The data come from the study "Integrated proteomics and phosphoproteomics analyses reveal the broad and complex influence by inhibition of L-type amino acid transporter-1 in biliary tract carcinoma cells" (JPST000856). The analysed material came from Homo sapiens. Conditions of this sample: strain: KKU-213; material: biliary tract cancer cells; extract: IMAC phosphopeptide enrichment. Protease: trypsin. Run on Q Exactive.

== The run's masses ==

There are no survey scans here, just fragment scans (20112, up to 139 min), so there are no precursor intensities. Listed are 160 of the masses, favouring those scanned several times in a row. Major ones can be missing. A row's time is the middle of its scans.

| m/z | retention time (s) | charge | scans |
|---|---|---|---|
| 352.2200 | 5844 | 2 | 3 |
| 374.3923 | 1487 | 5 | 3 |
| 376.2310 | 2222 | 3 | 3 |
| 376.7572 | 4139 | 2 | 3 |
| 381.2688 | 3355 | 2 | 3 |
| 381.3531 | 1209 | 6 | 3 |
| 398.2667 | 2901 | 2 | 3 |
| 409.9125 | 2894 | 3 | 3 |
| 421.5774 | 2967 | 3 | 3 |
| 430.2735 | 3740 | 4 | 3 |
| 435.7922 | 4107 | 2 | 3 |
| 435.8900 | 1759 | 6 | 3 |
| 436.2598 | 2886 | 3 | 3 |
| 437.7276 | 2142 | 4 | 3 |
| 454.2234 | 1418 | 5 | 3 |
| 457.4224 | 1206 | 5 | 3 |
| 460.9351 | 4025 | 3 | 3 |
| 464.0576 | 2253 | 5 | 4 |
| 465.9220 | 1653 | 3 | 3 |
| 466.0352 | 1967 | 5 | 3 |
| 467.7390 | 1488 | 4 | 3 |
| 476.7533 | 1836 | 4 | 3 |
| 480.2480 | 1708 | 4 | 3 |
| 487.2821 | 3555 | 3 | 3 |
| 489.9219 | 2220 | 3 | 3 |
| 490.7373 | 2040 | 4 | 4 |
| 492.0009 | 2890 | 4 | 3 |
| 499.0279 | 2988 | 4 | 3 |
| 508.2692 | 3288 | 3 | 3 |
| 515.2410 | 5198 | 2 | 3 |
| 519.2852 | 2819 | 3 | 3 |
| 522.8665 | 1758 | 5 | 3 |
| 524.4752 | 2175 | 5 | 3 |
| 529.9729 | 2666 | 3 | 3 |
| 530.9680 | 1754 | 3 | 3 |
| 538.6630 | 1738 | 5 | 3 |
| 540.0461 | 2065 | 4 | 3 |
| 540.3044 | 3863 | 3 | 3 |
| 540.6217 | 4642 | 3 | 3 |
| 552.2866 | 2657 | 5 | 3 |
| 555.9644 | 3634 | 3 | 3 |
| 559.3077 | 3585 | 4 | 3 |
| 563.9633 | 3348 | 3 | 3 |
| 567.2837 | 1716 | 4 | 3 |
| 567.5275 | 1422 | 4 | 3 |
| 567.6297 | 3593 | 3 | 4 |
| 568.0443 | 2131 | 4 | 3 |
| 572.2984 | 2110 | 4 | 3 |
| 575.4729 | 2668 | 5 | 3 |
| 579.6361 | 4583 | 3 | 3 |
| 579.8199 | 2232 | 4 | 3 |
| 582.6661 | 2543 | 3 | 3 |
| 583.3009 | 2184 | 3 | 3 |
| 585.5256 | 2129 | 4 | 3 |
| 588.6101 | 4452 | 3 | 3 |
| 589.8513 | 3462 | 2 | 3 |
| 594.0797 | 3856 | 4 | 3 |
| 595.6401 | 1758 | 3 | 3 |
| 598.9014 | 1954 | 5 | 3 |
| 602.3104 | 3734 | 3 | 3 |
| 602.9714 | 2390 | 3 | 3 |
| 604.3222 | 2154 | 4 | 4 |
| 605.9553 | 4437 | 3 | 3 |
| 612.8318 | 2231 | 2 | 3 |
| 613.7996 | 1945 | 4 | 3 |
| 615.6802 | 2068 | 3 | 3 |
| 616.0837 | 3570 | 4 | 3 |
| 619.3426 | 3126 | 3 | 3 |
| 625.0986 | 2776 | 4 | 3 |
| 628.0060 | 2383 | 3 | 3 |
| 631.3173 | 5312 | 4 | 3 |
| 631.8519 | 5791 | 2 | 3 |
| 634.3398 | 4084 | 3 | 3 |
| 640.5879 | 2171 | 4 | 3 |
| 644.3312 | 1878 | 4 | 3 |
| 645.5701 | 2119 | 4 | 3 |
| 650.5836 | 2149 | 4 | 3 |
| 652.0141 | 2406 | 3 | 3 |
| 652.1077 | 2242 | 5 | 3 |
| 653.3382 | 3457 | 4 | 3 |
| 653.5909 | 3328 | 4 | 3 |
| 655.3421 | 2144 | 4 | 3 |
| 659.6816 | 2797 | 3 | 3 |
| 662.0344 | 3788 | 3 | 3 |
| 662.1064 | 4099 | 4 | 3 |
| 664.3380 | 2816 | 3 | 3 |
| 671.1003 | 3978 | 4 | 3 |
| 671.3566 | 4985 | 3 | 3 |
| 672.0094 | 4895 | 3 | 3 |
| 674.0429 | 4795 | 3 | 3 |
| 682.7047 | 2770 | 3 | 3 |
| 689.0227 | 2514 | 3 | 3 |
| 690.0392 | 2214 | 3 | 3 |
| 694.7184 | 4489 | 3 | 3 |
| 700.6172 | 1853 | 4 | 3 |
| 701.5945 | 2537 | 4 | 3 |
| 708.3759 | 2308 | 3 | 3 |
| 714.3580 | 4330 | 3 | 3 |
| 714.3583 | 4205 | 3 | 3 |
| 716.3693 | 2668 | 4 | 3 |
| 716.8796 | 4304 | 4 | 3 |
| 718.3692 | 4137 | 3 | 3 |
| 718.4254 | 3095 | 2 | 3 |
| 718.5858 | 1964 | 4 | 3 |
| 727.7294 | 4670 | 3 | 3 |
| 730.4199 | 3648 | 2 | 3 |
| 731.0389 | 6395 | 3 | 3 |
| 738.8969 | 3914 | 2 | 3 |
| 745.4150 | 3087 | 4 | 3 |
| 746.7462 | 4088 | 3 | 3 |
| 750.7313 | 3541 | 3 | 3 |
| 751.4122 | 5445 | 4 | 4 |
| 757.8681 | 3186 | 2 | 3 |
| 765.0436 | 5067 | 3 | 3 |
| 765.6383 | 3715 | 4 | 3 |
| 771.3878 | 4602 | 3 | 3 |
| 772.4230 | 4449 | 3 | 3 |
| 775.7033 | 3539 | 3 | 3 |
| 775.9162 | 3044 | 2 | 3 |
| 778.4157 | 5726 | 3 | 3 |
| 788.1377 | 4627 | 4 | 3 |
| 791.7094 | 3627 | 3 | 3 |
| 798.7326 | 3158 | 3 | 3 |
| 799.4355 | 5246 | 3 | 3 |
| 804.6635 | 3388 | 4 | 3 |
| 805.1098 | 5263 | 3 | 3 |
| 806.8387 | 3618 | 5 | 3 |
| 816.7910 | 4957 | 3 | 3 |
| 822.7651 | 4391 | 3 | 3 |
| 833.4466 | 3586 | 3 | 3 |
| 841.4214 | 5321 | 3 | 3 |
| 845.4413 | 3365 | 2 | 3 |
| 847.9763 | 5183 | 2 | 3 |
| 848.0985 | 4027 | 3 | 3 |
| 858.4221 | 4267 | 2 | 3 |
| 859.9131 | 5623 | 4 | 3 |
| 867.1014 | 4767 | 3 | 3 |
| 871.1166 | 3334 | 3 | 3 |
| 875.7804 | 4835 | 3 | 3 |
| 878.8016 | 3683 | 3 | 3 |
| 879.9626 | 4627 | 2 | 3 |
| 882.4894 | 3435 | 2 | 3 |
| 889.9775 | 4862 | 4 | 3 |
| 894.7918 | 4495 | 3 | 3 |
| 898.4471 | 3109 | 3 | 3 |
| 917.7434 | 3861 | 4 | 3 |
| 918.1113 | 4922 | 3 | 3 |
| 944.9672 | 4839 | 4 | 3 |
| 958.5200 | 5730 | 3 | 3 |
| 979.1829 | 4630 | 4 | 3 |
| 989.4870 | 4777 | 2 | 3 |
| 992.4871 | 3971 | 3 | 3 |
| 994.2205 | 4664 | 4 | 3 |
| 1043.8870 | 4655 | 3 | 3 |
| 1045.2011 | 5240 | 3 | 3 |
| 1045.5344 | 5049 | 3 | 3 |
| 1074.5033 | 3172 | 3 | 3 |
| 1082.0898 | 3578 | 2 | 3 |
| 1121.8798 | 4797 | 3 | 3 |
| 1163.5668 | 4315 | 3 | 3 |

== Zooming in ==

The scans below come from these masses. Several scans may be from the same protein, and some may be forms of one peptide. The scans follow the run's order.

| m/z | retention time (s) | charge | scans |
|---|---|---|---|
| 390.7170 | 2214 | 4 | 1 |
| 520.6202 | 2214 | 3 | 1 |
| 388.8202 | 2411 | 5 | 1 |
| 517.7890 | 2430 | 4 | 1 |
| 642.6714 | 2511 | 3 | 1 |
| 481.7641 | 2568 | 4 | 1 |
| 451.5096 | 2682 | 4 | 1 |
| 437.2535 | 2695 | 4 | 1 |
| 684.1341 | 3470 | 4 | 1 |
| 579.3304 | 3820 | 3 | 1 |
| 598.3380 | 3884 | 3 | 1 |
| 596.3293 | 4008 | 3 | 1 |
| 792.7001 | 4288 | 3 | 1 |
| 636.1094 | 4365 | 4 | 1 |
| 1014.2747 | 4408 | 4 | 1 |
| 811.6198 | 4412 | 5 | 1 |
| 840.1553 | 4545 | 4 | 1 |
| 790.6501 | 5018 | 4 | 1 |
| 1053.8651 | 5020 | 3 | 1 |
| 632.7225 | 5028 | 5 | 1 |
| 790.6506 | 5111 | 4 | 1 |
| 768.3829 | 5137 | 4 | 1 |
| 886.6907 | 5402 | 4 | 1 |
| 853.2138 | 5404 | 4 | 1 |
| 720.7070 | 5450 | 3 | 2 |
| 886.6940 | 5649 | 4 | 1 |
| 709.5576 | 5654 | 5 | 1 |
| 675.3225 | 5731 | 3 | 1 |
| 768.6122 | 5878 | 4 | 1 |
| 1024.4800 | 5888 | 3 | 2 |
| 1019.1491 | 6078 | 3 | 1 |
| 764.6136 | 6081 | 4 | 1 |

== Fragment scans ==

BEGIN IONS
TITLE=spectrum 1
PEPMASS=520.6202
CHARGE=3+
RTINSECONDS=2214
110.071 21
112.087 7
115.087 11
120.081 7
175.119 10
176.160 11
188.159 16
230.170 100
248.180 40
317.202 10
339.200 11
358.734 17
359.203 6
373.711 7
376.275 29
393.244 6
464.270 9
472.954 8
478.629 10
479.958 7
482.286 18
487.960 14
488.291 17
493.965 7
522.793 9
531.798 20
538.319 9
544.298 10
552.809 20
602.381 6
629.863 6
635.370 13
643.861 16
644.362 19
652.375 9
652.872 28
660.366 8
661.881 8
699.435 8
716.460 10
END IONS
Top hit: [TMT6plex]-SFGRS[Phospho]PSRK[TMT6plex], confident, 99%
Annotated peaks: {"230.170": "whole tag", "376.275": "y1", "358.734": "y4(2+)", "488.291": "parent-H3PO4(3+) isotope", "487.960": "parent-H3PO4(3+)", "339.200": "b4(2+)", "317.202": "b1", "716.460": "y4", "464.270": "b2", "699.435": "y4-NH3", "660.366": "b4-NH3", "120.081": "immonium F", "373.711": "b5-H3PO4(2+)", "112.087": "immonium R-NH3", "393.244": "y5-H3PO4(2+)", "602.381": "y3-NH3"}

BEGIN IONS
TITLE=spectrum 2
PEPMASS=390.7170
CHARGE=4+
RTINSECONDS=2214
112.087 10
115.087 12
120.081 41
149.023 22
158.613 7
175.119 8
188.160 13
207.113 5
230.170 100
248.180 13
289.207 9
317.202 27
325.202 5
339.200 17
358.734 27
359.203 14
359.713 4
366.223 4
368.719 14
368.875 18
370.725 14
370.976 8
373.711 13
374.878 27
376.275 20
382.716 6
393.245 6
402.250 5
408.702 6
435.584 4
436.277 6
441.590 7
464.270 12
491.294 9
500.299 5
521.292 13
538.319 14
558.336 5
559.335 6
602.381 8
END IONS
Same neutral mass as scan 1, in a different charge state and at about the same time. Shared peaks include that scan's b1, b2, b4(2+), y1 and y4(2+).
Top hit: [TMT6plex]-SFGRS[Phospho]PSRK[TMT6plex], confident, 98%
Annotated peaks: {"230.170": "whole tag", "120.081": "immonium F", "317.202": "b1", "358.734": "y4(2+)", "376.275": "y1", "339.200": "b4(2+)", "373.711": "b5-H3PO4(2+)", "521.292": "b3", "464.270": "b2", "112.087": "immonium R-NH3", "289.207": "a1", "602.381": "y3-NH3", "393.245": "y5-H3PO4(2+)", "436.277": "a2", "366.223": "parent-H3PO4(4+)"}

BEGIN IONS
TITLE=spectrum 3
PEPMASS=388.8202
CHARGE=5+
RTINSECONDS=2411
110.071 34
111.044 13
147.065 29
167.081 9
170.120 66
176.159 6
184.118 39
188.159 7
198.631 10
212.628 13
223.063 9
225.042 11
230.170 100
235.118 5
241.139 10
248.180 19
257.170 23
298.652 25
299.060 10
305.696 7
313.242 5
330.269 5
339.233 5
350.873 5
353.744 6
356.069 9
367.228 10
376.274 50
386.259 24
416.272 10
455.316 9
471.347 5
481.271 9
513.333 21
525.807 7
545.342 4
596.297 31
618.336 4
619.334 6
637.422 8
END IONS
Top hit: [TMT6plex]-HGGDPK[TMT6plex]LS[Phospho]PHK[TMT6plex], confident, 99%
Annotated peaks: {"230.170": "whole tag", "376.274": "y1", "184.118": "b1(2+)", "110.071": "immonium H", "596.297": "b4", "298.652": "b4(2+)", "257.170": "y2(2+)", "513.333": "y2", "212.628": "b2(2+)", "241.139": "b3(2+)", "367.228": "b1", "455.316": "internal PK[TMT6plex]", "481.271": "b3", "305.696": "y3(2+)", "525.807": "b6(2+)", "339.233": "a1", "471.347": "internal K[TMT6plex]L", "350.873": "b6(3+)", "235.118": "internal PH"}

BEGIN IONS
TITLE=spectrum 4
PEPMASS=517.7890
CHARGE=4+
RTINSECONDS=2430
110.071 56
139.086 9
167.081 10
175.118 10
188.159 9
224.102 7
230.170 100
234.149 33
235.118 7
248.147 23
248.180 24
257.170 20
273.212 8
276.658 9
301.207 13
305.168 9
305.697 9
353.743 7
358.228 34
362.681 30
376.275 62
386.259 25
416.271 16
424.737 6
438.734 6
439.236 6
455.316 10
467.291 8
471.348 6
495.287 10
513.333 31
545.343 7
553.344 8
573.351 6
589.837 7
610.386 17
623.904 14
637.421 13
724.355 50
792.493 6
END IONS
Against scan 3, this peptide measures about 128.06 Da heavier. Shared peaks include scan 3's y1, y2, y2(2+) and y3(2+). Shifted by that mass, divided by the ion's charge: that scan's b1 to 495.287 (b3 here), b1(2+) to 248.147 (b3(2+) here), b2(2+) to 276.658 (b4(2+) here), b3(2+) to 305.168 (b5(2+) here), b4 to 724.355 (b6 here).
Top hit: [TMT6plex]-AGHGGDPK[TMT6plex]LS[Phospho]PHK[TMT6plex], confident, 99%
Annotated peaks: {"230.170": "whole tag", "376.275": "y1", "110.071": "immonium H", "724.355": "b6", "358.228": "b2", "513.333": "y2", "362.681": "b6(2+)", "248.147": "b3(2+)", "257.170": "y2(2+)", "610.386": "y3", "623.904": "y7-H3PO4(2+)", "301.207": "b1", "455.316": "internal PK[TMT6plex]", "495.287": "b3", "305.168": "b5(2+)", "276.658": "b4(2+)", "305.697": "y3(2+)", "467.291": "a3", "273.212": "a1", "235.118": "internal PH", "589.837": "b8(2+)", "471.348": "internal K[TMT6plex]L", "792.493": "y5-H3PO4"}

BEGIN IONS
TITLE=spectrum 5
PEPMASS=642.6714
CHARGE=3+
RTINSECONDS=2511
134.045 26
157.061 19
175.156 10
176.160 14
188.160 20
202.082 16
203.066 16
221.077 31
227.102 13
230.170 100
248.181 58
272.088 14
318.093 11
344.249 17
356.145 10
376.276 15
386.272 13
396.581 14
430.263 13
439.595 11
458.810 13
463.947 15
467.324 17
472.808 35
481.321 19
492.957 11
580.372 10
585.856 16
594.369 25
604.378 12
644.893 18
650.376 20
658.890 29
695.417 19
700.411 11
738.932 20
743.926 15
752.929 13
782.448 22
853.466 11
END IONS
Top hit: [TMT6plex]-RAFK[TMT6plex]PEETSSNSD, confident, 99%
Annotated peaks: {"230.170": "whole tag", "472.808": "b4-NH3(2+)", "221.077": "y2", "658.890": "b7(2+)", "134.045": "y1", "594.369": "b6(2+)", "650.376": "b7-NH3(2+)", "481.321": "b4(2+)", "585.856": "b6-NH3(2+)", "203.066": "y2-H2O", "743.926": "b9-H2O(2+)", "386.272": "b1", "752.929": "b9(2+)", "604.378": "b3", "318.093": "y3-NH3", "700.411": "b8-H2O(2+)", "853.466": "b11(2+)", "356.145": "internal PEE"}

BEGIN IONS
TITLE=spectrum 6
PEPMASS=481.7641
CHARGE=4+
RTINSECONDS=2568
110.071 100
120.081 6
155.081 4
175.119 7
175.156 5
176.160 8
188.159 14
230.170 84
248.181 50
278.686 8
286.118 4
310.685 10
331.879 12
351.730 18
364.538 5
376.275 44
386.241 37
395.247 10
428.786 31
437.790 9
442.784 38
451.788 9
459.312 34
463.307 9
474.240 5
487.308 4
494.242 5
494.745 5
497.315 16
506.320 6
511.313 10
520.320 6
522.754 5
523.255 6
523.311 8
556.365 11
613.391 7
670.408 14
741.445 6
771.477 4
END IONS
Top hit: [TMT6plex]-K[TMT6plex]DS[Phospho]IHAGGPM[Oxidation]K[TMT6plex], confident, 99%
Annotated peaks: {"110.071": "immonium H", "230.170": "whole tag", "376.275": "y1", "442.784": "b4-H3PO4(2+)", "386.241": "b3-H3PO4(2+)", "459.312": "y2-CH4SO", "351.730": "b2(2+)", "670.408": "y5-CH4SO", "556.365": "y3-CH4SO", "310.685": "y3(2+)", "511.313": "b5-H3PO4(2+)", "278.686": "y3-CH4SO(2+)", "523.311": "y2", "613.391": "y4-CH4SO", "741.445": "y6-CH4SO", "771.477": "b3-H3PO4"}

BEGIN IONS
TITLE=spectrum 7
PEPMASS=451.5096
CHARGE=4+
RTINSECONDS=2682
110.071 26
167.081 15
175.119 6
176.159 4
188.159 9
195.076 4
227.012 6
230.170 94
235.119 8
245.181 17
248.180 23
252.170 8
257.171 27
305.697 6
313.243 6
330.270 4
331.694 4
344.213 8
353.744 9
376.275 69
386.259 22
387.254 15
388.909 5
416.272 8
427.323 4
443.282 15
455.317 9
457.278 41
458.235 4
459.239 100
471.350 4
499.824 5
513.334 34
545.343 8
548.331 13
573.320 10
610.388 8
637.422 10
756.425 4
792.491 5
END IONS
Relative to scan 3, this peptide measures about 137.06 Da lighter. Shared peaks include scan 3's y1, y2, y2(2+) and y3(2+). Shifted by that mass, divided by the ion's charge: scan 3's b3 to 344.213 (b2 here), b4 to 459.239 (b3 here), b6(2+) to 457.278 (b5(2+) here).
Top hit: [TMT6plex]-GGDPK[TMT6plex]LS[Phospho]PHK[TMT6plex], confident, 99%
Annotated peaks: {"459.239": "b3", "230.170": "whole tag", "376.275": "y1", "457.278": "b5(2+)", "513.334": "y2", "257.171": "y2(2+)", "110.071": "immonium H", "548.331": "b7-H3PO4(2+)", "455.317": "internal PK[TMT6plex]", "610.388": "y3", "235.119": "internal PH", "344.213": "b2", "305.697": "y3(2+)", "792.491": "y5-H3PO4", "427.323": "internal PK[TMT6plex]-CO", "471.350": "internal K[TMT6plex]L"}

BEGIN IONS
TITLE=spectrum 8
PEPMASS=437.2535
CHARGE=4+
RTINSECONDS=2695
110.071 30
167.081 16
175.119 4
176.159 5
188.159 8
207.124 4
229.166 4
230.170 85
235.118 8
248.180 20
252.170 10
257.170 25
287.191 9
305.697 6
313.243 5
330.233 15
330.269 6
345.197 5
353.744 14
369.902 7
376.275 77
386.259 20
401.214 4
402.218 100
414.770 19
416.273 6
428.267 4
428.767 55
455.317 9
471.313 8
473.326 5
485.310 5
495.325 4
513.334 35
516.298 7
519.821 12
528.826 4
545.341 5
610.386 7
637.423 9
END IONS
Compared with scan 7, this peptide measures about 57.02 Da lighter. Shared peaks include scan 7's y1, y2, y2(2+), y3 and y3(2+). Moved by the same mass, divided by the ion's charge: that scan's b2 to 287.191 (b1 here), b3 to 402.218 (b2 here), b5(2+) to 428.767 (b4(2+) here).
Top hit: [TMT6plex]-GDPK[TMT6plex]LS[Phospho]PHK[TMT6plex], confident, 99%
Annotated peaks: {"402.218": "b2", "230.170": "whole tag", "376.275": "y1", "428.767": "b4(2+)", "513.334": "y2", "110.071": "immonium H", "257.170": "y2(2+)", "519.821": "b6-H3PO4(2+)", "455.317": "internal PK[TMT6plex]", "287.191": "b1", "235.118": "internal PH", "610.386": "y3", "305.697": "y3(2+)", "485.310": "b5(2+)", "495.325": "y2-H2O", "207.124": "internal PH-CO"}

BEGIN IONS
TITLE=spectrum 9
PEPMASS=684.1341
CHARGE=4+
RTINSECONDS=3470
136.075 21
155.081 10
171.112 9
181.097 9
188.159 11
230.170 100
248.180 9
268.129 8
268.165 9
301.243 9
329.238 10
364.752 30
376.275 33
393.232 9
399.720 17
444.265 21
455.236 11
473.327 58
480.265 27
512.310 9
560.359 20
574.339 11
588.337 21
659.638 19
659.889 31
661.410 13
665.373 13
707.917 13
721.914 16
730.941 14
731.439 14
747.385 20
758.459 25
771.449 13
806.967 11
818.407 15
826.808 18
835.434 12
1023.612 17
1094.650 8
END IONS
Top hit: [TMT6plex]-VDSGTEK[TMT6plex]PGLVAPES[Phospho]PVRK[TMT6plex], confident, 99%
Annotated peaks: {"230.170": "whole tag", "376.275": "y1", "659.889": "parent-H3PO4(4+) isotope", "364.752": "y4(2+)", "588.337": "b7(2+)", "444.265": "b2", "659.638": "parent-H3PO4(4+)", "1023.612": "y7-H3PO4", "721.914": "b10(2+)", "818.407": "b6", "731.439": "y12-H3PO4(2+) isotope", "730.941": "y12-H3PO4(2+)", "665.373": "b9(2+)", "771.449": "b11(2+)", "806.967": "b12(2+)", "329.238": "b1", "268.165": "internal PGL", "512.310": "y7-H3PO4(2+)", "301.243": "a1", "1094.650": "y8-H3PO4"}

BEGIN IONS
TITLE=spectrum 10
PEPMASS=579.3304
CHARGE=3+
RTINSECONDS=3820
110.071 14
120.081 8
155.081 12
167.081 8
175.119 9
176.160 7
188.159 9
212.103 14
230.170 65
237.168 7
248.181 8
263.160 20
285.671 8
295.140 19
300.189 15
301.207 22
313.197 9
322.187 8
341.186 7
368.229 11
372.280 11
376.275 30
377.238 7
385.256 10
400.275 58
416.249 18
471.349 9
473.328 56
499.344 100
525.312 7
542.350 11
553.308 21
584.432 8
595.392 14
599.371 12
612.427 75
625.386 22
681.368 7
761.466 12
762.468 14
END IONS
Top hit: [TMT6plex]-AVVLPGGTATS[Phospho]PK[TMT6plex], fairly confident, 85%; else [TMT6plex]-AVVLPGGT[Phospho]ATSPK[TMT6plex], doubtful, 5%; else [TMT6plex]-AVVLPGGTAT[Phospho]SPK[TMT6plex], doubtful, 5%
The doubt is over which residue is modified.
Annotated peaks for the first candidate: {"499.344": "b3", "612.427": "b4", "230.170": "whole tag", "400.275": "b2", "473.328": "y2", "376.275": "y1", "301.207": "b1", "212.103": "internal PGG", "155.081": "internal PG", "372.280": "a2", "542.350": "y3-H3PO4", "471.349": "a3", "584.432": "a4", "237.168": "y2(2+)"}

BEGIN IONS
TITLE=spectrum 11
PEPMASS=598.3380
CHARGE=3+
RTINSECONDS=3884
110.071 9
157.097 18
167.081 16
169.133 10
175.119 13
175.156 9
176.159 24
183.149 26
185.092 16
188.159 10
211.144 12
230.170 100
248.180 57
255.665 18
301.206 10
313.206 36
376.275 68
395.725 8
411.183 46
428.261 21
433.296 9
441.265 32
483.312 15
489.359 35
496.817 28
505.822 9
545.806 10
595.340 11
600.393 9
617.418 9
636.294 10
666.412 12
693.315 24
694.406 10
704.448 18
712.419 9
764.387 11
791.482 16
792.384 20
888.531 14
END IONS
Top hit: [TMT6plex]-T[Phospho]PQGVLPSSQLK[TMT6plex], confident, 99%
Annotated peaks: {"230.170": "whole tag", "376.275": "y1", "411.183": "b1", "489.359": "y2", "693.315": "b4", "792.384": "b5", "704.448": "y4", "791.482": "y5", "888.531": "y6", "764.387": "a5", "595.340": "b4-H3PO4", "636.294": "b3", "694.406": "b5-H3PO4", "600.393": "y3-NH3", "617.418": "y3"}

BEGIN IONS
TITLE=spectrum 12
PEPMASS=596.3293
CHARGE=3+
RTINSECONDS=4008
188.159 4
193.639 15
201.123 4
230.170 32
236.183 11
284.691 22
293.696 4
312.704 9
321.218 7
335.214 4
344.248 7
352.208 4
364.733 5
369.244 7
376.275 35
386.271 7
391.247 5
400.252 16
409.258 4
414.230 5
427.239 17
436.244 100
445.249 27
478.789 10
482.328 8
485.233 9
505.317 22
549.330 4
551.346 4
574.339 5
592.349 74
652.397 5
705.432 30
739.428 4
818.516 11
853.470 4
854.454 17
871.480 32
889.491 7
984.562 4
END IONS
Top hit: [TMT6plex]-RIS[Phospho]TSDILSEK[TMT6plex], fairly confident, 90%; else [TMT6plex]-RIST[Phospho]SDILSEK[TMT6plex], doubtful, 5%
The doubt is over which residue is modified.
Annotated peaks for the first candidate: {"436.244": "b6-H3PO4(2+)", "592.349": "y3", "376.275": "y1", "230.170": "whole tag", "871.480": "b6-H3PO4", "705.432": "y4", "505.317": "y2", "284.691": "b3-H3PO4(2+)", "193.639": "b1(2+)", "818.516": "y5", "485.233": "b6(2+)", "482.328": "b2-NH3", "386.271": "b1", "574.339": "y3-H2O", "201.123": "internal LS", "549.330": "b8-H3PO4(2+)", "335.214": "b4-H3PO4(2+)", "984.562": "b7-H3PO4"}

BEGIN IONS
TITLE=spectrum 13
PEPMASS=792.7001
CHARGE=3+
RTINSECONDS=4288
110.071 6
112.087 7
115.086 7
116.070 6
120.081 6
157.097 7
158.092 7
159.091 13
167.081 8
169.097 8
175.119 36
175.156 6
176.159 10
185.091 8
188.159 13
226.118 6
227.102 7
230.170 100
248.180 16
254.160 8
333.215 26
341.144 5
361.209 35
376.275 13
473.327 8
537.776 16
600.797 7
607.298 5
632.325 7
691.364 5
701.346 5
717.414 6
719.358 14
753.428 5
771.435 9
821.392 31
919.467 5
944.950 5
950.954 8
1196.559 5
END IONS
Top hit: [TMT6plex]-MPSSSLSESS[Phospho]PRPSFWER, leaning, 70%; else [TMT6plex]-MPSSSLSES[Phospho]SPRPSFWER, doubtful, 15%; else something else, doubtful, 15%
The doubt is over which residue is modified.
Annotated peaks for the first candidate: {"230.170": "whole tag", "175.119": "y1", "361.209": "b1", "821.392": "y6", "333.215": "a1", "537.776": "y8(2+)", "719.358": "b5", "159.091": "immonium W", "112.087": "immonium R-NH3", "632.325": "b4", "158.092": "y1-NH3", "120.081": "immonium F", "691.364": "a5", "919.467": "b7", "701.346": "b5-H2O"}

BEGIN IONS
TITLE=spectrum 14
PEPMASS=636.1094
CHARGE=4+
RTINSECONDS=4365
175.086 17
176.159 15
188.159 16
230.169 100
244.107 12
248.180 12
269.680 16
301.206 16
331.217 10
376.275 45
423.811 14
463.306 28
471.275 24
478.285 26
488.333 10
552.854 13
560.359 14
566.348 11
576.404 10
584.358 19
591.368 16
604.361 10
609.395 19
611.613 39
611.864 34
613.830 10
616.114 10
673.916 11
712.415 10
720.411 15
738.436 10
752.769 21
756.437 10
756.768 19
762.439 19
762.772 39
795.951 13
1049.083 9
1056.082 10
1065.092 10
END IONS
Top hit: [TMT6plex]-AST[Phospho]LLRDEELEEIK[TMT6plex]K[TMT6plex], tentative, 55%; else [TMT6plex]-AS[Phospho]TLLRDEELEEIK[TMT6plex]K[TMT6plex], tentative, 45%
The doubt is over which residue is modified.
Annotated peaks for the first candidate: {"230.169": "whole tag", "376.275": "y1", "611.613": "parent-H3PO4(4+)", "611.864": "parent-H3PO4(4+) isotope", "471.275": "b3-H3PO4", "584.358": "b4-H3PO4", "609.395": "y6(2+)", "301.206": "b1", "423.811": "y3(2+)", "795.951": "y9(2+)", "552.854": "y5(2+)", "673.916": "y7(2+)", "488.333": "y4(2+)", "613.830": "b9-H3PO4(2+)", "738.436": "y8(2+)"}

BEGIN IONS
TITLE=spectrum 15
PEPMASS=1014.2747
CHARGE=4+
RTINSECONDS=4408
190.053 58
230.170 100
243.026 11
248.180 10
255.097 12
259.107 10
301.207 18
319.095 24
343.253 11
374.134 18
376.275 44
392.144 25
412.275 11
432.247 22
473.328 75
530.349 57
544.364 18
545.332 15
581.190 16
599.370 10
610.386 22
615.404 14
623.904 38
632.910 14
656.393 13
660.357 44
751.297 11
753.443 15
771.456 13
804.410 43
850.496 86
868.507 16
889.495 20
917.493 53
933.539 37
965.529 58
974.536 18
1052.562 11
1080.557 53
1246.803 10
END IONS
Top hit: [Acetyl]-M[Oxidation]EFDLGAALEPTSQK[TMT6plex]PGVGAGHGGDPK[TMT6plex]LS[Phospho]PHK[TMT6plex], tentative, 60%; else something else, tentative, 40%
Annotated peaks: {"230.170": "whole tag", "190.053": "b1", "376.275": "y1", "623.904": "y7-H3PO4(2+)", "319.095": "b2", "610.386": "y3", "581.190": "b4", "255.097": "b2-CH4SO", "751.297": "b6", "1246.803": "y7-H3PO4"}

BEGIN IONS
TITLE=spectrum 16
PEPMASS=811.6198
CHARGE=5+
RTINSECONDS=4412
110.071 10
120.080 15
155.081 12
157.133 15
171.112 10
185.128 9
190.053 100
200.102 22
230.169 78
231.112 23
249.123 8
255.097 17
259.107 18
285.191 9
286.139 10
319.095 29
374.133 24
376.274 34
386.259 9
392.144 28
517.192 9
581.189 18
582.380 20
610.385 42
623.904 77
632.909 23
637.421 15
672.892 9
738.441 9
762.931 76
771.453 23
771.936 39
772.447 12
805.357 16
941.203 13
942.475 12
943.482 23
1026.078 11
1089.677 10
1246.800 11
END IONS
Top hit: [Acetyl]-M[Oxidation]EFDLGAALEPTSQK[TMT6plex]PGVGAGHGGDPK[TMT6plex]LS[Phospho]PHK[TMT6plex], fairly confident, 90%
Annotated peaks: {"190.053": "b1", "230.169": "whole tag", "623.904": "y7-H3PO4(2+)", "610.385": "y3", "376.274": "y1", "319.095": "b2", "392.144": "internal EFD", "374.133": "internal EFD-H2O", "771.453": "internal PTSQK[TMT6plex]", "200.102": "internal GAA", "581.189": "b4", "255.097": "b2-CH4SO", "120.080": "immonium F", "1246.800": "y7-H3PO4", "1026.078": "y17-H3PO4(2+)", "286.139": "internal DLG", "110.071": "immonium H", "738.441": "y10-H3PO4(2+)", "517.192": "b4-CH4SO", "672.892": "y7(2+)"}

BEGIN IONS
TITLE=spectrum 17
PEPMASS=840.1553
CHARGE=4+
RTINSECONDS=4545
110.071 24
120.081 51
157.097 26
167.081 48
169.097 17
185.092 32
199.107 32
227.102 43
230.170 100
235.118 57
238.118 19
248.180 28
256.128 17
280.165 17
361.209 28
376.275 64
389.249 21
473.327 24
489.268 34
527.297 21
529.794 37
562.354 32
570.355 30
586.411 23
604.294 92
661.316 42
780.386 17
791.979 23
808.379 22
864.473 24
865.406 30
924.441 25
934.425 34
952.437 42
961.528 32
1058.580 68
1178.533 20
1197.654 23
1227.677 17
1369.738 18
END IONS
Top hit: [TMT6plex]-MQN[Deamidated]GFGS[Phospho]PEPSLPGTPHSPAPPSGGTWK[TMT6plex], fairly confident, 90%
Annotated peaks: {"230.170": "whole tag", "604.294": "b3", "1058.580": "y8", "376.275": "y1", "235.118": "internal PH", "120.081": "immonium F", "167.081": "internal PS-H2O", "227.102": "internal PE", "661.316": "b4", "529.794": "y8(2+)", "934.425": "b7-H3PO4", "489.268": "b2", "185.092": "internal PS", "562.354": "y2", "199.107": "internal TP", "961.528": "y7", "865.406": "b6", "361.209": "b1", "157.097": "internal PS-CO", "110.071": "immonium H", "864.473": "y6", "808.379": "b5", "238.118": "internal PGT-H2O", "169.097": "internal PA", "780.386": "a5", "256.128": "internal PGT"}

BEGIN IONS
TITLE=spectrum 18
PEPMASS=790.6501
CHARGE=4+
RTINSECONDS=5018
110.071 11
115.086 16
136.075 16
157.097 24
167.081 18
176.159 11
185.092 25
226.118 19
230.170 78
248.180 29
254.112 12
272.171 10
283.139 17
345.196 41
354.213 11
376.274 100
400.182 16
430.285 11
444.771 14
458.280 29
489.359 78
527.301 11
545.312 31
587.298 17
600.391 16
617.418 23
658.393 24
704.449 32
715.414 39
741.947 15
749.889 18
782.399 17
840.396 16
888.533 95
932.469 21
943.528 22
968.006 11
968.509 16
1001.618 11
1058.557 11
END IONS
Compared with scan 11, this peptide measures about 1366.58 Da heavier. The peaks in common include scan 11's y1, y2, y3, y4 and y6.
Top hit: [TMT6plex]-DLSLGLDDS[Phospho]RTNT[Phospho]PQGVLPSSQLK[TMT6plex], tentative, 55%; else [TMT6plex]-DLSLGLDDSRT[Phospho]NT[Phospho]PQGVLPSSQLK[TMT6plex], tentative, 40%
The doubt is over which residue is modified.
Annotated peaks for the first candidate: {"376.274": "y1", "888.533": "y6", "489.359": "y2", "230.170": "whole tag", "345.196": "b1", "715.414": "b5", "704.449": "y4", "545.312": "b3", "458.280": "b2", "185.092": "internal PS", "658.393": "b4", "157.097": "internal GV", "617.418": "y3", "943.528": "b7", "226.118": "internal PQ", "749.889": "b12-H3PO4(2+)", "167.081": "internal PS-H2O", "283.139": "internal PQG", "600.391": "y3-NH3", "400.182": "internal PSSQ", "840.396": "b13-H3PO4(2+)", "968.509": "y15(2+) isotope", "444.771": "y6(2+)", "430.285": "a2", "1001.618": "y7", "527.301": "b3-H2O", "1058.557": "b8", "968.006": "y15(2+)"}

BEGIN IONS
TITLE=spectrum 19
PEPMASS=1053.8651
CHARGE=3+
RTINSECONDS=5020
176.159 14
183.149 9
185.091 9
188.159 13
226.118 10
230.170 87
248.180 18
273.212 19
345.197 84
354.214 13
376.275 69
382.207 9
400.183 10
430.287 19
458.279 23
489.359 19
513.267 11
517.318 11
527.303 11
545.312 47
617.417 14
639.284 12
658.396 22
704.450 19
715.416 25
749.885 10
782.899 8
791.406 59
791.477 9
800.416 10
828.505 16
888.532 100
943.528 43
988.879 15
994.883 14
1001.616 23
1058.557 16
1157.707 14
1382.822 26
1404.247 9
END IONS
Against scan 11, this peptide measures about 1366.58 Da heavier. The peaks in common include that scan's y1, y2, y3, y4, y5 and y6.
Top hit: [TMT6plex]-DLSLGLDDS[Phospho]RTNT[Phospho]PQGVLPSSQLK[TMT6plex], tentative, 55%; else [TMT6plex]-DLSLGLDDSRT[Phospho]NT[Phospho]PQGVLPSSQLK[TMT6plex], tentative, 45%
The doubt is over which residue is modified.
Annotated peaks for the first candidate: {"888.532": "y6", "230.170": "whole tag", "345.197": "b1", "376.275": "y1", "545.312": "b3", "943.528": "b7", "1382.822": "y11", "715.416": "b5", "458.279": "b2", "1001.616": "y7", "658.396": "b4", "430.287": "a2", "704.450": "y4", "489.359": "y2", "1058.557": "b8", "828.505": "b6", "617.417": "y3", "1157.707": "y9", "517.318": "a3", "527.303": "b3-H2O", "513.267": "internal PSSQL", "400.183": "internal PSSQ", "749.885": "b12-H3PO4(2+)", "226.118": "internal PQ", "791.477": "y5", "382.207": "internal PQGV", "185.091": "internal PS"}

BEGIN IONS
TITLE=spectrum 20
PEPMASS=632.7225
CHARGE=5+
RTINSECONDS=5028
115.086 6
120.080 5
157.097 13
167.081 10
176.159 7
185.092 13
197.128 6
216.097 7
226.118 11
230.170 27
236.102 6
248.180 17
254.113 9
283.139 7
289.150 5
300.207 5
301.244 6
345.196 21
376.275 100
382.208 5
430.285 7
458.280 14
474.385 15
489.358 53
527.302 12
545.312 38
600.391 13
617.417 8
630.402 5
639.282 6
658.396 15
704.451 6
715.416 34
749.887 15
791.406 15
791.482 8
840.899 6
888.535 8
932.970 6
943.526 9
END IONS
Relative to scan 11, the neutral mass is about 1366.58 Da heavier. Recurring here: that scan's y1, y2, y3, y4, y5 and y6.
Top hit: [TMT6plex]-DLSLGLDDS[Phospho]RTNT[Phospho]PQGVLPSSQLK[TMT6plex], leaning, 65%; else [TMT6plex]-DLSLGLDDSRT[Phospho]NT[Phospho]PQGVLPSSQLK[TMT6plex], doubtful, 30%
The doubt is over which residue is modified.
Annotated peaks for the first candidate: {"376.275": "y1", "489.358": "y2", "545.312": "b3", "715.416": "b5", "230.170": "whole tag", "345.196": "b1", "749.887": "b12-H3PO4(2+)", "658.396": "b4", "458.280": "b2", "600.391": "y3-NH3", "157.097": "internal GV", "185.092": "internal PS", "527.302": "b3-H2O", "226.118": "internal PQ", "167.081": "internal PS-H2O", "943.526": "b7", "888.535": "y6", "791.482": "y5", "617.417": "y3", "283.139": "internal PQG", "430.285": "a2", "216.097": "internal TN", "704.451": "y4", "382.208": "internal PQGV", "630.402": "a4"}

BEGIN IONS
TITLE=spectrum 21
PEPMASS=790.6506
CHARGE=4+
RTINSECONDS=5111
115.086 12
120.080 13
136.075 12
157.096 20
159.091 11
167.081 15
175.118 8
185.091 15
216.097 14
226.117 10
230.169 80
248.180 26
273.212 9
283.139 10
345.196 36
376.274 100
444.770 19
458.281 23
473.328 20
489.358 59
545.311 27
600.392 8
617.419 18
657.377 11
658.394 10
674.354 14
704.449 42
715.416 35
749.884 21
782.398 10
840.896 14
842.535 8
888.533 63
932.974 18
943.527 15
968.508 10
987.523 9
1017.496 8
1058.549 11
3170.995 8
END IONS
Relative to scan 11, the neutral mass is about 1366.58 Da heavier. Recurring here: that scan's y1, y2, y3, y4 and y6.
Top hit: [TMT6plex]-DLSLGLDDS[Phospho]RTNT[Phospho]PQGVLPSSQLK[TMT6plex], tentative, 55%; else [TMT6plex]-DLSLGLDDSRT[Phospho]NT[Phospho]PQGVLPSSQLK[TMT6plex], tentative, 40%
The doubt is over which residue is modified.
Annotated peaks for the first candidate: {"376.274": "y1", "230.169": "whole tag", "888.533": "y6", "489.358": "y2", "704.449": "y4", "345.196": "b1", "715.416": "b5", "545.311": "b3", "458.281": "b2", "749.884": "b12-H3PO4(2+)", "157.096": "internal GV", "444.770": "y6(2+)", "617.419": "y3", "167.081": "internal PS-H2O", "943.527": "b7", "185.091": "internal PS", "216.097": "internal TN", "1058.549": "b8", "283.139": "internal PQG", "658.394": "b4", "226.117": "internal PQ", "600.392": "y3-NH3"}

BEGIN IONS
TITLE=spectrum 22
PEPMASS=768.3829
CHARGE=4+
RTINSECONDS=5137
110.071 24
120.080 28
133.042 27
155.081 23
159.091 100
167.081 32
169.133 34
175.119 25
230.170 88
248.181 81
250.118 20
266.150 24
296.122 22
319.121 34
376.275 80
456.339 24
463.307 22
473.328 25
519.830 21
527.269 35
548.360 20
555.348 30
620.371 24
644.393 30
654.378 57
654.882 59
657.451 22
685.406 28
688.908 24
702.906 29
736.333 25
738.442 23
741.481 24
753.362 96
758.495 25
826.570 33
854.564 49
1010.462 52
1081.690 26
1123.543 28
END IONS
Top hit: [TMT6plex]-RLELLPSAES[Phospho]PVC[Carbamidomethyl]WLEQPESHQR, confident, 98%
Annotated peaks: {"159.091": "immonium W", "753.362": "y6", "230.170": "whole tag", "654.882": "b10-H3PO4(2+) isotope", "654.378": "b10-H3PO4(2+)", "1010.462": "y8", "854.564": "b5", "527.269": "y4", "826.570": "a5", "555.348": "b8(2+)", "702.906": "b11-H3PO4(2+)", "1123.543": "y9", "133.042": "immonium C(cam)", "175.119": "y1", "736.333": "y6-NH3", "741.481": "b4", "110.071": "immonium H", "519.830": "b7(2+)"}

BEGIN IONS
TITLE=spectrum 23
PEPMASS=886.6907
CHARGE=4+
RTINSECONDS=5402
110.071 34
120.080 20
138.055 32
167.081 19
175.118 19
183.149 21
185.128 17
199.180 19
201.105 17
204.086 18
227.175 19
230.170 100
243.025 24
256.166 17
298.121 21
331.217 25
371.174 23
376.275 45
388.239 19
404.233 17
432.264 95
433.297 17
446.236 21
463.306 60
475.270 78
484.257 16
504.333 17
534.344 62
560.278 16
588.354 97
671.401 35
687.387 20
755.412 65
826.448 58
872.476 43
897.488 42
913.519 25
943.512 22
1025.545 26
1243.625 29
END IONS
Top hit: [TMT6plex]-TTPPEAAQN[Deamidated]GQS[Phospho]PMAALILVADNAGGSHASK[TMT6plex], leaning, 65%; else [TMT6plex]-TTPPEAAQNGQS[Phospho]PMAALILVADNAGGSHASK[TMT6plex] selected as M+1, doubtful, 15%; else something else, doubtful, 20%
Either deamidation, or the instrument picked a heavier isotope.
Annotated peaks for the first candidate: {"230.170": "whole tag", "432.264": "b2", "755.412": "b5", "534.344": "y3", "463.306": "y2", "826.448": "b6", "376.275": "y1", "872.476": "y7", "897.488": "b7", "671.401": "y4", "110.071": "immonium H", "1243.625": "y11", "1025.545": "b8", "331.217": "b1", "371.174": "internal PMAA", "943.512": "y8", "199.180": "internal LI-CO", "227.175": "internal LI", "185.128": "internal AL", "256.166": "internal AAL", "484.257": "internal PMAAL"}

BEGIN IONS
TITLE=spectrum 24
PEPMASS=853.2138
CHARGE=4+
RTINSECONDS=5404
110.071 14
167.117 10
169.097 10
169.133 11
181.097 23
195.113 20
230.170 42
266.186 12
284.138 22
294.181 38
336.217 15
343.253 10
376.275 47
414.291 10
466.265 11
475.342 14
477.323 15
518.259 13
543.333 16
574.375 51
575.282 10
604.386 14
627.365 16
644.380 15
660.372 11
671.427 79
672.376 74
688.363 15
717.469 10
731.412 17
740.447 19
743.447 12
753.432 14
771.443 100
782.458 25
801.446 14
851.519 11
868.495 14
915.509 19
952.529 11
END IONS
Top hit: [TMT6plex]-LAEEVPPPPEGLIPAPPVPETTPT[Phospho]PPTK[TMT6plex], tentative, 45%; else [TMT6plex]-LAEEVPPPPEGLIPAPPVPETT[Phospho]PTPPTK[TMT6plex], doubtful, 30%; else [TMT6plex]-LAEEVPPPPEGLIPAPPVPET[Phospho]TPTPPTK[TMT6plex], doubtful, 10%
The doubt is over which residue is modified.
Annotated peaks for the first candidate: {"771.443": "b5", "671.427": "y4", "672.376": "b4", "574.375": "y3", "376.275": "y1", "230.170": "whole tag", "294.181": "internal VPP", "195.113": "internal PP", "543.333": "b3", "477.323": "y2", "336.217": "y4(2+)", "644.380": "a4", "753.432": "b5-H2O", "868.495": "b6", "518.259": "internal PPPPE", "743.447": "a5", "851.519": "y6-H3PO4", "575.282": "internal PPPPEG", "169.097": "internal PA", "414.291": "b2", "167.117": "internal PP-CO", "343.253": "b1"}

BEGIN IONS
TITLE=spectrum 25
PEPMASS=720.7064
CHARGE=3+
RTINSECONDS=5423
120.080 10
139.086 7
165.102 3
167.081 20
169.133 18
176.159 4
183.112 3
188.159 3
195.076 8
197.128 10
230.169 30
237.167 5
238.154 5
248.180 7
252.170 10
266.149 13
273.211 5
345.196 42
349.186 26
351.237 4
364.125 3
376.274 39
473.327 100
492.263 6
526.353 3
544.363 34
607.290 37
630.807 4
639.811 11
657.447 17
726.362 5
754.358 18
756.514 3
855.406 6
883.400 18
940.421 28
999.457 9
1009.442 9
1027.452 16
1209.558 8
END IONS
Top hit: [TMT6plex]-N[Deamidated]FDFEGS[Phospho]LSPVIAPK[TMT6plex], leaning, 70%; else something else, doubtful, 30%
Annotated peaks: {"473.327": "y2", "345.196": "b1", "376.274": "y1", "607.290": "b3", "544.363": "y3", "230.169": "whole tag", "940.421": "b6", "883.400": "b5", "169.133": "internal PV-CO", "754.358": "b4", "657.447": "y4", "120.080": "immonium F", "197.128": "internal PV", "1009.442": "b7-H3PO4", "1209.558": "b9-H3PO4", "855.406": "a5", "492.263": "b2", "237.167": "y2(2+)", "726.362": "a4", "756.514": "y5", "526.353": "y3-H2O"}

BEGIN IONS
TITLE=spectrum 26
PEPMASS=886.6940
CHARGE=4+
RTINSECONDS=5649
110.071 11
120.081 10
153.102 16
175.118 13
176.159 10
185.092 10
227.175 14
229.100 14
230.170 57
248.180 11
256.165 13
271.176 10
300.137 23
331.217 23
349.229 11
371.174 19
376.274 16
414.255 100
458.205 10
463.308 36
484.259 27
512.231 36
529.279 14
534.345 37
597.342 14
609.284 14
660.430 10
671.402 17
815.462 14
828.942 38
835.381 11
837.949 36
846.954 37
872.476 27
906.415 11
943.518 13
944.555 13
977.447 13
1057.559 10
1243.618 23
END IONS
Top hit: [TMT6plex]-TT[Phospho]PPEAAQN[Deamidated]GQSPMAALILVADNAGGSHASK[TMT6plex], leaning, 65%; else [TMT6plex]-TT[Phospho]PPEAAQNGQSPMAALILVADNAGGSHASK[TMT6plex] selected as M+1, doubtful, 15%; else something else, doubtful, 20%
Either deamidation, or the instrument picked a heavier isotope.
Annotated peaks for the first candidate: {"414.255": "b2-H3PO4", "230.170": "whole tag", "534.345": "y3", "463.308": "y2", "512.231": "b2", "872.476": "y7", "484.259": "internal PMAAL", "300.137": "internal PMA", "1243.618": "y11", "331.217": "b1", "371.174": "internal PMAA", "671.402": "y4", "376.274": "y1", "609.284": "b3", "229.100": "internal PM", "815.462": "y6", "597.342": "internal PMAALI", "529.279": "y9(2+)", "227.175": "internal LI", "977.447": "b7", "943.518": "y8", "256.165": "internal AAL", "906.415": "b6", "110.071": "immonium H", "835.381": "b5", "185.092": "internal SP", "1057.559": "y9"}

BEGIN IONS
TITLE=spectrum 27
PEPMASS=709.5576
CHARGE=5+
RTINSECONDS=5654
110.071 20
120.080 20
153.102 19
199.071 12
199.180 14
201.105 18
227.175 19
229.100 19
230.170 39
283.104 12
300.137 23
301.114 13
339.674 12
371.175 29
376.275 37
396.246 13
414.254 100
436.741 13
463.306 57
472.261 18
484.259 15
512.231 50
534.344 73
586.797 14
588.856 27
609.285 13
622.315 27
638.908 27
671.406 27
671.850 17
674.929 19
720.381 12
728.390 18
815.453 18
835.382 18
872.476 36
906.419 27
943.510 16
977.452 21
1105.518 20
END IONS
Top hit: [TMT6plex]-TT[Phospho]PPEAAQNGQSPMAALILVADNAGGSHASK[TMT6plex] selected as M+1, tentative, 50%; else [TMT6plex]-T[Phospho]TPPEAAQN[Deamidated]GQSPMAALILVADNAGGSHASK[TMT6plex], doubtful, 30%; else [TMT6plex]-T[Phospho]TPPEAAQNGQSPMAALILVADNAGGSHASK[TMT6plex] selected as M+1, doubtful, 20%
Annotated peaks for the first candidate: {"414.254": "b2-H3PO4", "534.344": "y3", "463.306": "y2", "512.231": "b2", "230.170": "whole tag", "376.275": "y1", "872.476": "y7", "371.175": "internal PMAA", "906.419": "b6", "671.406": "y4", "622.315": "y11(2+)", "300.137": "internal PMA", "977.452": "b7", "110.071": "immonium H", "1105.518": "b8", "229.100": "internal PM", "227.175": "internal LI", "815.453": "y6", "728.390": "y13(2+)", "472.261": "y8(2+)", "835.382": "b5", "201.105": "internal PM-CO", "671.850": "y12(2+)", "943.510": "y8", "484.259": "internal PMAAL", "586.797": "y10(2+)", "199.180": "internal LI-CO", "436.741": "y7(2+)", "301.114": "internal ADN", "609.285": "b3"}

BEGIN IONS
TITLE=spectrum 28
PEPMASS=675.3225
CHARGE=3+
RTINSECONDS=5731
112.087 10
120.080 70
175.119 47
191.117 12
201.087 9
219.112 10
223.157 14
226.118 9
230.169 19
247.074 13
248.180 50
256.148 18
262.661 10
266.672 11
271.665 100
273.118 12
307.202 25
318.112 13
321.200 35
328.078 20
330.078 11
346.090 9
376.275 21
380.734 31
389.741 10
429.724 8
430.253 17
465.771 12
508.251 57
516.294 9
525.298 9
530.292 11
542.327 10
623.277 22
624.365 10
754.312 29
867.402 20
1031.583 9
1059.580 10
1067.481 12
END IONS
Top hit: [TMT6plex]-RSS[Phospho]VFAAEIMDAFDR, fairly confident, 85%; else [TMT6plex]-RS[Phospho]SVFAAEIMDAFDR, doubtful, 15%
The doubt is over which residue is modified.
Annotated peaks for the first candidate: {"271.665": "b3-H3PO4(2+)", "120.080": "immonium F", "508.251": "y4", "175.119": "y1", "321.200": "b4-H3PO4(2+)", "754.312": "y6", "623.277": "y5", "867.402": "y7", "230.169": "whole tag", "430.253": "b6-H3PO4(2+)", "318.112": "internal MDA", "247.074": "internal MD", "465.771": "b7-H3PO4(2+)", "273.118": "y2-NH3", "1067.481": "y9", "530.292": "b8-H3PO4(2+)", "1059.580": "b8-H3PO4", "112.087": "immonium R-NH3", "542.327": "b3-H3PO4", "219.112": "y3(2+)", "201.087": "internal AE"}

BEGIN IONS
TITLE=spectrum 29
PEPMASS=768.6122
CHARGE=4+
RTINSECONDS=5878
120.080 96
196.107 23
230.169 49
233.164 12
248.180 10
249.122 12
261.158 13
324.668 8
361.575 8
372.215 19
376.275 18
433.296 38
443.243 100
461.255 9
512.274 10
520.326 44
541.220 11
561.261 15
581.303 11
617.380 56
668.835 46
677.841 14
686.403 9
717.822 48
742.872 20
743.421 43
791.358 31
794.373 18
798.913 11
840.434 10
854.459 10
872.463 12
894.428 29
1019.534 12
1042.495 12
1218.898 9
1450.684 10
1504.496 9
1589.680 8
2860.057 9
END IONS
Top hit: [TMT6plex]-SGS[Phospho]PRPTEPTDFLM[Oxidation]LFEGS[Phospho]PSGK[TMT6plex], fairly confident, 85%; else [TMT6plex]-S[Phospho]GSPRPTEPTDFLM[Oxidation]LFEGS[Phospho]PSGK[TMT6plex], doubtful, 10%
The doubt is over which residue is modified.
Annotated peaks for the first candidate: {"443.243": "b3-H3PO4", "120.080": "immonium F", "617.380": "y4", "230.169": "whole tag", "717.822": "b11(2+)", "668.835": "b11-H3PO4(2+)", "520.326": "y3", "743.421": "y6-H3PO4", "433.296": "y2", "791.358": "b12(2+)", "372.215": "y6-H3PO4(2+)", "376.275": "y1", "794.373": "b5", "561.261": "b8(2+)", "261.158": "internal FL", "872.463": "y7-H3PO4", "233.164": "internal FL-CO", "1042.495": "b16-H2O(2+)", "1019.534": "y8-H3PO4", "581.303": "internal PRPTE", "541.220": "b3", "798.913": "b13-H3PO4(2+)", "512.274": "b8-H3PO4(2+)", "686.403": "y5-H3PO4"}

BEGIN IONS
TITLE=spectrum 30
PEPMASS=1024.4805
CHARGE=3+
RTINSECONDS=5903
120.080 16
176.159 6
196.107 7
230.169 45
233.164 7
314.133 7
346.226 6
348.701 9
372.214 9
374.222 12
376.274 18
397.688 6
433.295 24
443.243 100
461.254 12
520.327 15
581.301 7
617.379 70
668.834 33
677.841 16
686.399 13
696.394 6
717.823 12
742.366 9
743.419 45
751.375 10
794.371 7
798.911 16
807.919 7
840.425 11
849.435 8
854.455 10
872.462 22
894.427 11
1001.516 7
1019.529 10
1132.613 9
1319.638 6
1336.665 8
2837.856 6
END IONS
The same neutral mass as scan 29, at another charge and at about the same time. Shared peaks include scan 29's b5, b11(2+), y1, y2, y3 and y4.
Top hit: [TMT6plex]-SGS[Phospho]PRPTEPTDFLM[Oxidation]LFEGS[Phospho]PSGK[TMT6plex], confident, 98%
Annotated peaks: {"443.243": "b3-H3PO4", "617.379": "y4", "230.169": "whole tag", "743.419": "y6-H3PO4", "668.834": "b11-H3PO4(2+)", "433.295": "y2", "872.462": "y7-H3PO4", "376.274": "y1", "120.080": "immonium F", "798.911": "b13-H3PO4(2+)", "520.327": "y3", "686.399": "y5-H3PO4", "717.823": "b11(2+)", "374.222": "b2", "1019.529": "y8-H3PO4", "742.366": "b12-H3PO4(2+)", "348.701": "b5-H3PO4(2+)", "1132.613": "y9-H3PO4", "372.214": "y6-H3PO4(2+)", "1336.665": "b11-H3PO4", "314.133": "internal PTD", "794.371": "b5", "581.301": "internal PRPTE", "346.226": "a2", "696.394": "b5-H3PO4", "397.688": "b5(2+)"}

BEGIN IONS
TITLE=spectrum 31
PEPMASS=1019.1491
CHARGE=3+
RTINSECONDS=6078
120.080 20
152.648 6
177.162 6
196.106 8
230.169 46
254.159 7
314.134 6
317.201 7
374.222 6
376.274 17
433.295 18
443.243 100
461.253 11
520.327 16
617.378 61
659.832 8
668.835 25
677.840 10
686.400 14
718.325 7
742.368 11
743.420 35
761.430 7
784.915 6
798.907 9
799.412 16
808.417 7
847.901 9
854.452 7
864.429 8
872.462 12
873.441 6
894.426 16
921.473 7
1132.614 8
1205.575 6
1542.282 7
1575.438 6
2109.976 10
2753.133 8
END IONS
Relative to scan 30, this peptide measures about 15.99 Da lighter. Recurring here: that scan's b2, y1, y2, y3 and y4.
Top hit: [TMT6plex]-SGS[Phospho]PRPTEPTDFLMLFEGS[Phospho]PSGK[TMT6plex], tentative, 50%; else [TMT6plex]-SGSPRPTEPT[Phospho]DFLMLFEGS[Phospho]PSGK[TMT6plex], doubtful, 30%; else [TMT6plex]-SGSPRPT[Phospho]EPTDFLMLFEGS[Phospho]PSGK[TMT6plex], doubtful, 20%
The doubt is over which residue is modified.
Annotated peaks for the first candidate: {"443.243": "b3-H3PO4", "617.378": "y4", "230.169": "whole tag", "743.420": "y6-H3PO4", "668.835": "b11-H3PO4(2+)", "120.080": "immonium F", "433.295": "y2", "376.274": "y1", "799.412": "b13-H3PO4(2+) isotope", "520.327": "y3", "686.400": "y5-H3PO4", "872.462": "y7-H3PO4", "742.368": "b12-H3PO4(2+)", "847.901": "b13(2+)", "798.907": "b13-H3PO4(2+)", "864.429": "b14-H3PO4(2+)", "1132.614": "y9-H3PO4", "254.159": "internal PR", "317.201": "b1", "314.134": "internal PTD", "374.222": "b2"}

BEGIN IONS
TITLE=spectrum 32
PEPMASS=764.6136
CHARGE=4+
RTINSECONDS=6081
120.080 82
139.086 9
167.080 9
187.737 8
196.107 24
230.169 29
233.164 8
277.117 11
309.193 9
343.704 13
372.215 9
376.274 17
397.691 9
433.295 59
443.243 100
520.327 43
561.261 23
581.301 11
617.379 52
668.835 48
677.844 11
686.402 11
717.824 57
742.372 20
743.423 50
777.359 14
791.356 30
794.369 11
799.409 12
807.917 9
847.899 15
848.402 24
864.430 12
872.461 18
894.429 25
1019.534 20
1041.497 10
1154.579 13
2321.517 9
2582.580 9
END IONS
Relative to scan 30, this peptide measures about 15.99 Da lighter. Shared peaks include scan 30's b5, b5(2+), b11(2+), y1, y2, y3 and y4.
Top hit: [TMT6plex]-SGS[Phospho]PRPTEPTDFLMLFEGS[Phospho]PSGK[TMT6plex], fairly confident, 90%; else [TMT6plex]-S[Phospho]GSPRPTEPTDFLMLFEGS[Phospho]PSGK[TMT6plex], doubtful, 10%
The doubt is over which residue is modified.
Annotated peaks for the first candidate: {"443.243": "b3-H3PO4", "120.080": "immonium F", "433.295": "y2", "717.824": "b11(2+)", "617.379": "y4", "743.423": "y6-H3PO4", "668.835": "b11-H3PO4(2+)", "520.327": "y3", "791.356": "b12(2+)", "230.169": "whole tag", "848.402": "b13(2+) isotope", "561.261": "b8(2+)", "1019.534": "y8-H3PO4", "742.372": "b12-H3PO4(2+)", "872.461": "y7-H3PO4", "376.274": "y1", "847.899": "b13(2+)", "343.704": "y5-H3PO4(2+)", "864.430": "b14-H3PO4(2+)", "794.369": "b5", "277.117": "internal FE", "581.301": "internal PRPTE", "686.402": "y5-H3PO4", "372.215": "y6-H3PO4(2+)", "309.193": "y4(2+)", "397.691": "b5(2+)"}

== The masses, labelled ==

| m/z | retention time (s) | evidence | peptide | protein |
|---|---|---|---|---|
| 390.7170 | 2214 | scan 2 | [TMT6plex]-SFGRS[Phospho]PSRK[TMT6plex] | ZFC3H1 |
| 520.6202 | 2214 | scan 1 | [TMT6plex]-SFGRS[Phospho]PSRK[TMT6plex] | ZFC3H1 |
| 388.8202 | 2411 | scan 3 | [TMT6plex]-HGGDPK[TMT6plex]LS[Phospho]PHK[TMT6plex] | IMUP |
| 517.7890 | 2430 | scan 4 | [TMT6plex]-AGHGGDPK[TMT6plex]LS[Phospho]PHK[TMT6plex] | IMUP |
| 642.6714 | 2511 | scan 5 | [TMT6plex]-RAFK[TMT6plex]PEETSSNSD | ZFC3H1 |
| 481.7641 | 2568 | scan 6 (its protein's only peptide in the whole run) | [TMT6plex]-K[TMT6plex]DS[Phospho]IHAGGPM[Oxidation]K[TMT6plex] | PPP3CC (rests on one peptide) |
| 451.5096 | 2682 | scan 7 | [TMT6plex]-GGDPK[TMT6plex]LS[Phospho]PHK[TMT6plex] | IMUP |
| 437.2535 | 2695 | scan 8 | [TMT6plex]-GDPK[TMT6plex]LS[Phospho]PHK[TMT6plex] | IMUP |
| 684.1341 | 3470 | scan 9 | [TMT6plex]-VDSGTEK[TMT6plex]PGLVAPES[Phospho]PVRK[TMT6plex] | MAST4 |
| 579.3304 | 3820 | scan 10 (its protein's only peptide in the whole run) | [TMT6plex]-AVVLPGGTATS[Phospho]PK[TMT6plex] (site uncertain) | ZNF687 (rests on one peptide) |
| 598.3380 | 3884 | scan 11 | [TMT6plex]-T[Phospho]PQGVLPSSQLK[TMT6plex] | CDK13 |
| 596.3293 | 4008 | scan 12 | [TMT6plex]-RIS[Phospho]TSDILSEK[TMT6plex] (site uncertain) | ZFC3H1 |
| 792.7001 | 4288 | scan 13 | [TMT6plex]-MPSSSLSESS[Phospho]PRPSFWER (site uncertain) | ZFC3H1 |
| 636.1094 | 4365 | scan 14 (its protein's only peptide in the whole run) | [TMT6plex]-AST[Phospho]LLRDEELEEIK[TMT6plex]K[TMT6plex] (site uncertain) | CHP1 (rests on one peptide) |
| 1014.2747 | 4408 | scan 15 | [Acetyl]-M[Oxidation]EFDLGAALEPTSQK[TMT6plex]PGVGAGHGGDPK[TMT6plex]LS[Phospho]PHK[TMT6plex] (uncertain) | IMUP, if the peptide is right |
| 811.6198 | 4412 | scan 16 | [Acetyl]-M[Oxidation]EFDLGAALEPTSQK[TMT6plex]PGVGAGHGGDPK[TMT6plex]LS[Phospho]PHK[TMT6plex] | IMUP |
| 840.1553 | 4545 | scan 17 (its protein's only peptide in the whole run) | [TMT6plex]-MQN[Deamidated]GFGS[Phospho]PEPSLPGTPHSPAPPSGGTWK[TMT6plex] | ZNF687 (rests on one peptide) |
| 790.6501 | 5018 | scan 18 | [TMT6plex]-DLSLGLDDS[Phospho]RTNT[Phospho]PQGVLPSSQLK[TMT6plex] (site uncertain) | CDK13 |
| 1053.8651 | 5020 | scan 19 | [TMT6plex]-DLSLGLDDS[Phospho]RTNT[Phospho]PQGVLPSSQLK[TMT6plex] (site uncertain) | CDK13 |
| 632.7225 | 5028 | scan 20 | [TMT6plex]-DLSLGLDDS[Phospho]RTNT[Phospho]PQGVLPSSQLK[TMT6plex] (site uncertain) | CDK13 |
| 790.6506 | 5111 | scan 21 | [TMT6plex]-DLSLGLDDS[Phospho]RTNT[Phospho]PQGVLPSSQLK[TMT6plex] (site uncertain) | CDK13 |
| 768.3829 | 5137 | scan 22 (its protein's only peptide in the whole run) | [TMT6plex]-RLELLPSAES[Phospho]PVC[Carbamidomethyl]WLEQPESHQR | MED26 (rests on one peptide) |
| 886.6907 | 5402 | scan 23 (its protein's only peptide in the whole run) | [TMT6plex]-TTPPEAAQN[Deamidated]GQS[Phospho]PMAALILVADNAGGSHASK[TMT6plex] (uncertain) | IRF2BP2 (rests on one peptide) |
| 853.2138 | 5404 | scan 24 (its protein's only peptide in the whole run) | [TMT6plex]-LAEEVPPPPEGLIPAPPVPETTPT[Phospho]PPTK[TMT6plex] (site uncertain) | CASC3 (rests on one peptide) |
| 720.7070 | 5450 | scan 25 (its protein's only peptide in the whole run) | [TMT6plex]-N[Deamidated]FDFEGS[Phospho]LSPVIAPK[TMT6plex] (uncertain) | ANAPC1, if the peptide is right (rests on one peptide) |
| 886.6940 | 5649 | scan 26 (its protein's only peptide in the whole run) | [TMT6plex]-TT[Phospho]PPEAAQN[Deamidated]GQSPMAALILVADNAGGSHASK[TMT6plex] (uncertain) | IRF2BP2 (rests on one peptide) |
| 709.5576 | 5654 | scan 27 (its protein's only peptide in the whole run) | [TMT6plex]-TT[Phospho]PPEAAQNGQSPMAALILVADNAGGSHASK[TMT6plex] selected as M+1 (modification uncertain) | IRF2BP2 (rests on one peptide) |
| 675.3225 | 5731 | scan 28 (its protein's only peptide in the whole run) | [TMT6plex]-RSS[Phospho]VFAAEIMDAFDR (site uncertain) | BOK (rests on one peptide) |
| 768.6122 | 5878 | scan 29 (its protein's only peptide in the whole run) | [TMT6plex]-SGS[Phospho]PRPTEPTDFLM[Oxidation]LFEGS[Phospho]PSGK[TMT6plex] (site uncertain) | CEP131 (or a close relative) (rests on one peptide) |
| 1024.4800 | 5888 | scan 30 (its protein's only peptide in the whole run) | [TMT6plex]-SGS[Phospho]PRPTEPTDFLM[Oxidation]LFEGS[Phospho]PSGK[TMT6plex] | CEP131 (or a close relative) (rests on one peptide) |
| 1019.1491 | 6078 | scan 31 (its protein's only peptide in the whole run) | [TMT6plex]-SGS[Phospho]PRPTEPTDFLMLFEGS[Phospho]PSGK[TMT6plex] (site uncertain) | CEP131 (or a close relative) (rests on one peptide) |
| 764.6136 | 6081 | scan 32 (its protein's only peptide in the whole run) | [TMT6plex]-SGS[Phospho]PRPTEPTDFLMLFEGS[Phospho]PSGK[TMT6plex] (site uncertain) | CEP131 (or a close relative) (rests on one peptide) |

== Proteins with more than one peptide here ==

- Scans 1, 2, 5, 12 and 13: 4 peptides of Zinc finger C3H1 domain-containing protein (ZFC3H1, O60293). These scans cover residues 119-136, 202-210, 350-360 and 640-652 of its 1989 residues.
- Scans 3, 4, 7, 8 and 16: 5 peptides of Immortalization up-regulated protein (IMUP, Q9GZP8). These scans cover residues 1-32 of its 106 residues. Scan 15 may belong here too.
- Scans 10 and 17: 2 peptides of Zinc finger protein 687 (ZNF687, Q8N1G0). These scans cover residues 123-150 and 423-435 of its 1237 residues.
- Scans 11, 18, 19, 20 and 21: 2 peptides of Cyclin-dependent kinase 13 (CDK13, Q14004). These scans cover residues 1046-1069 of its 1512 residues.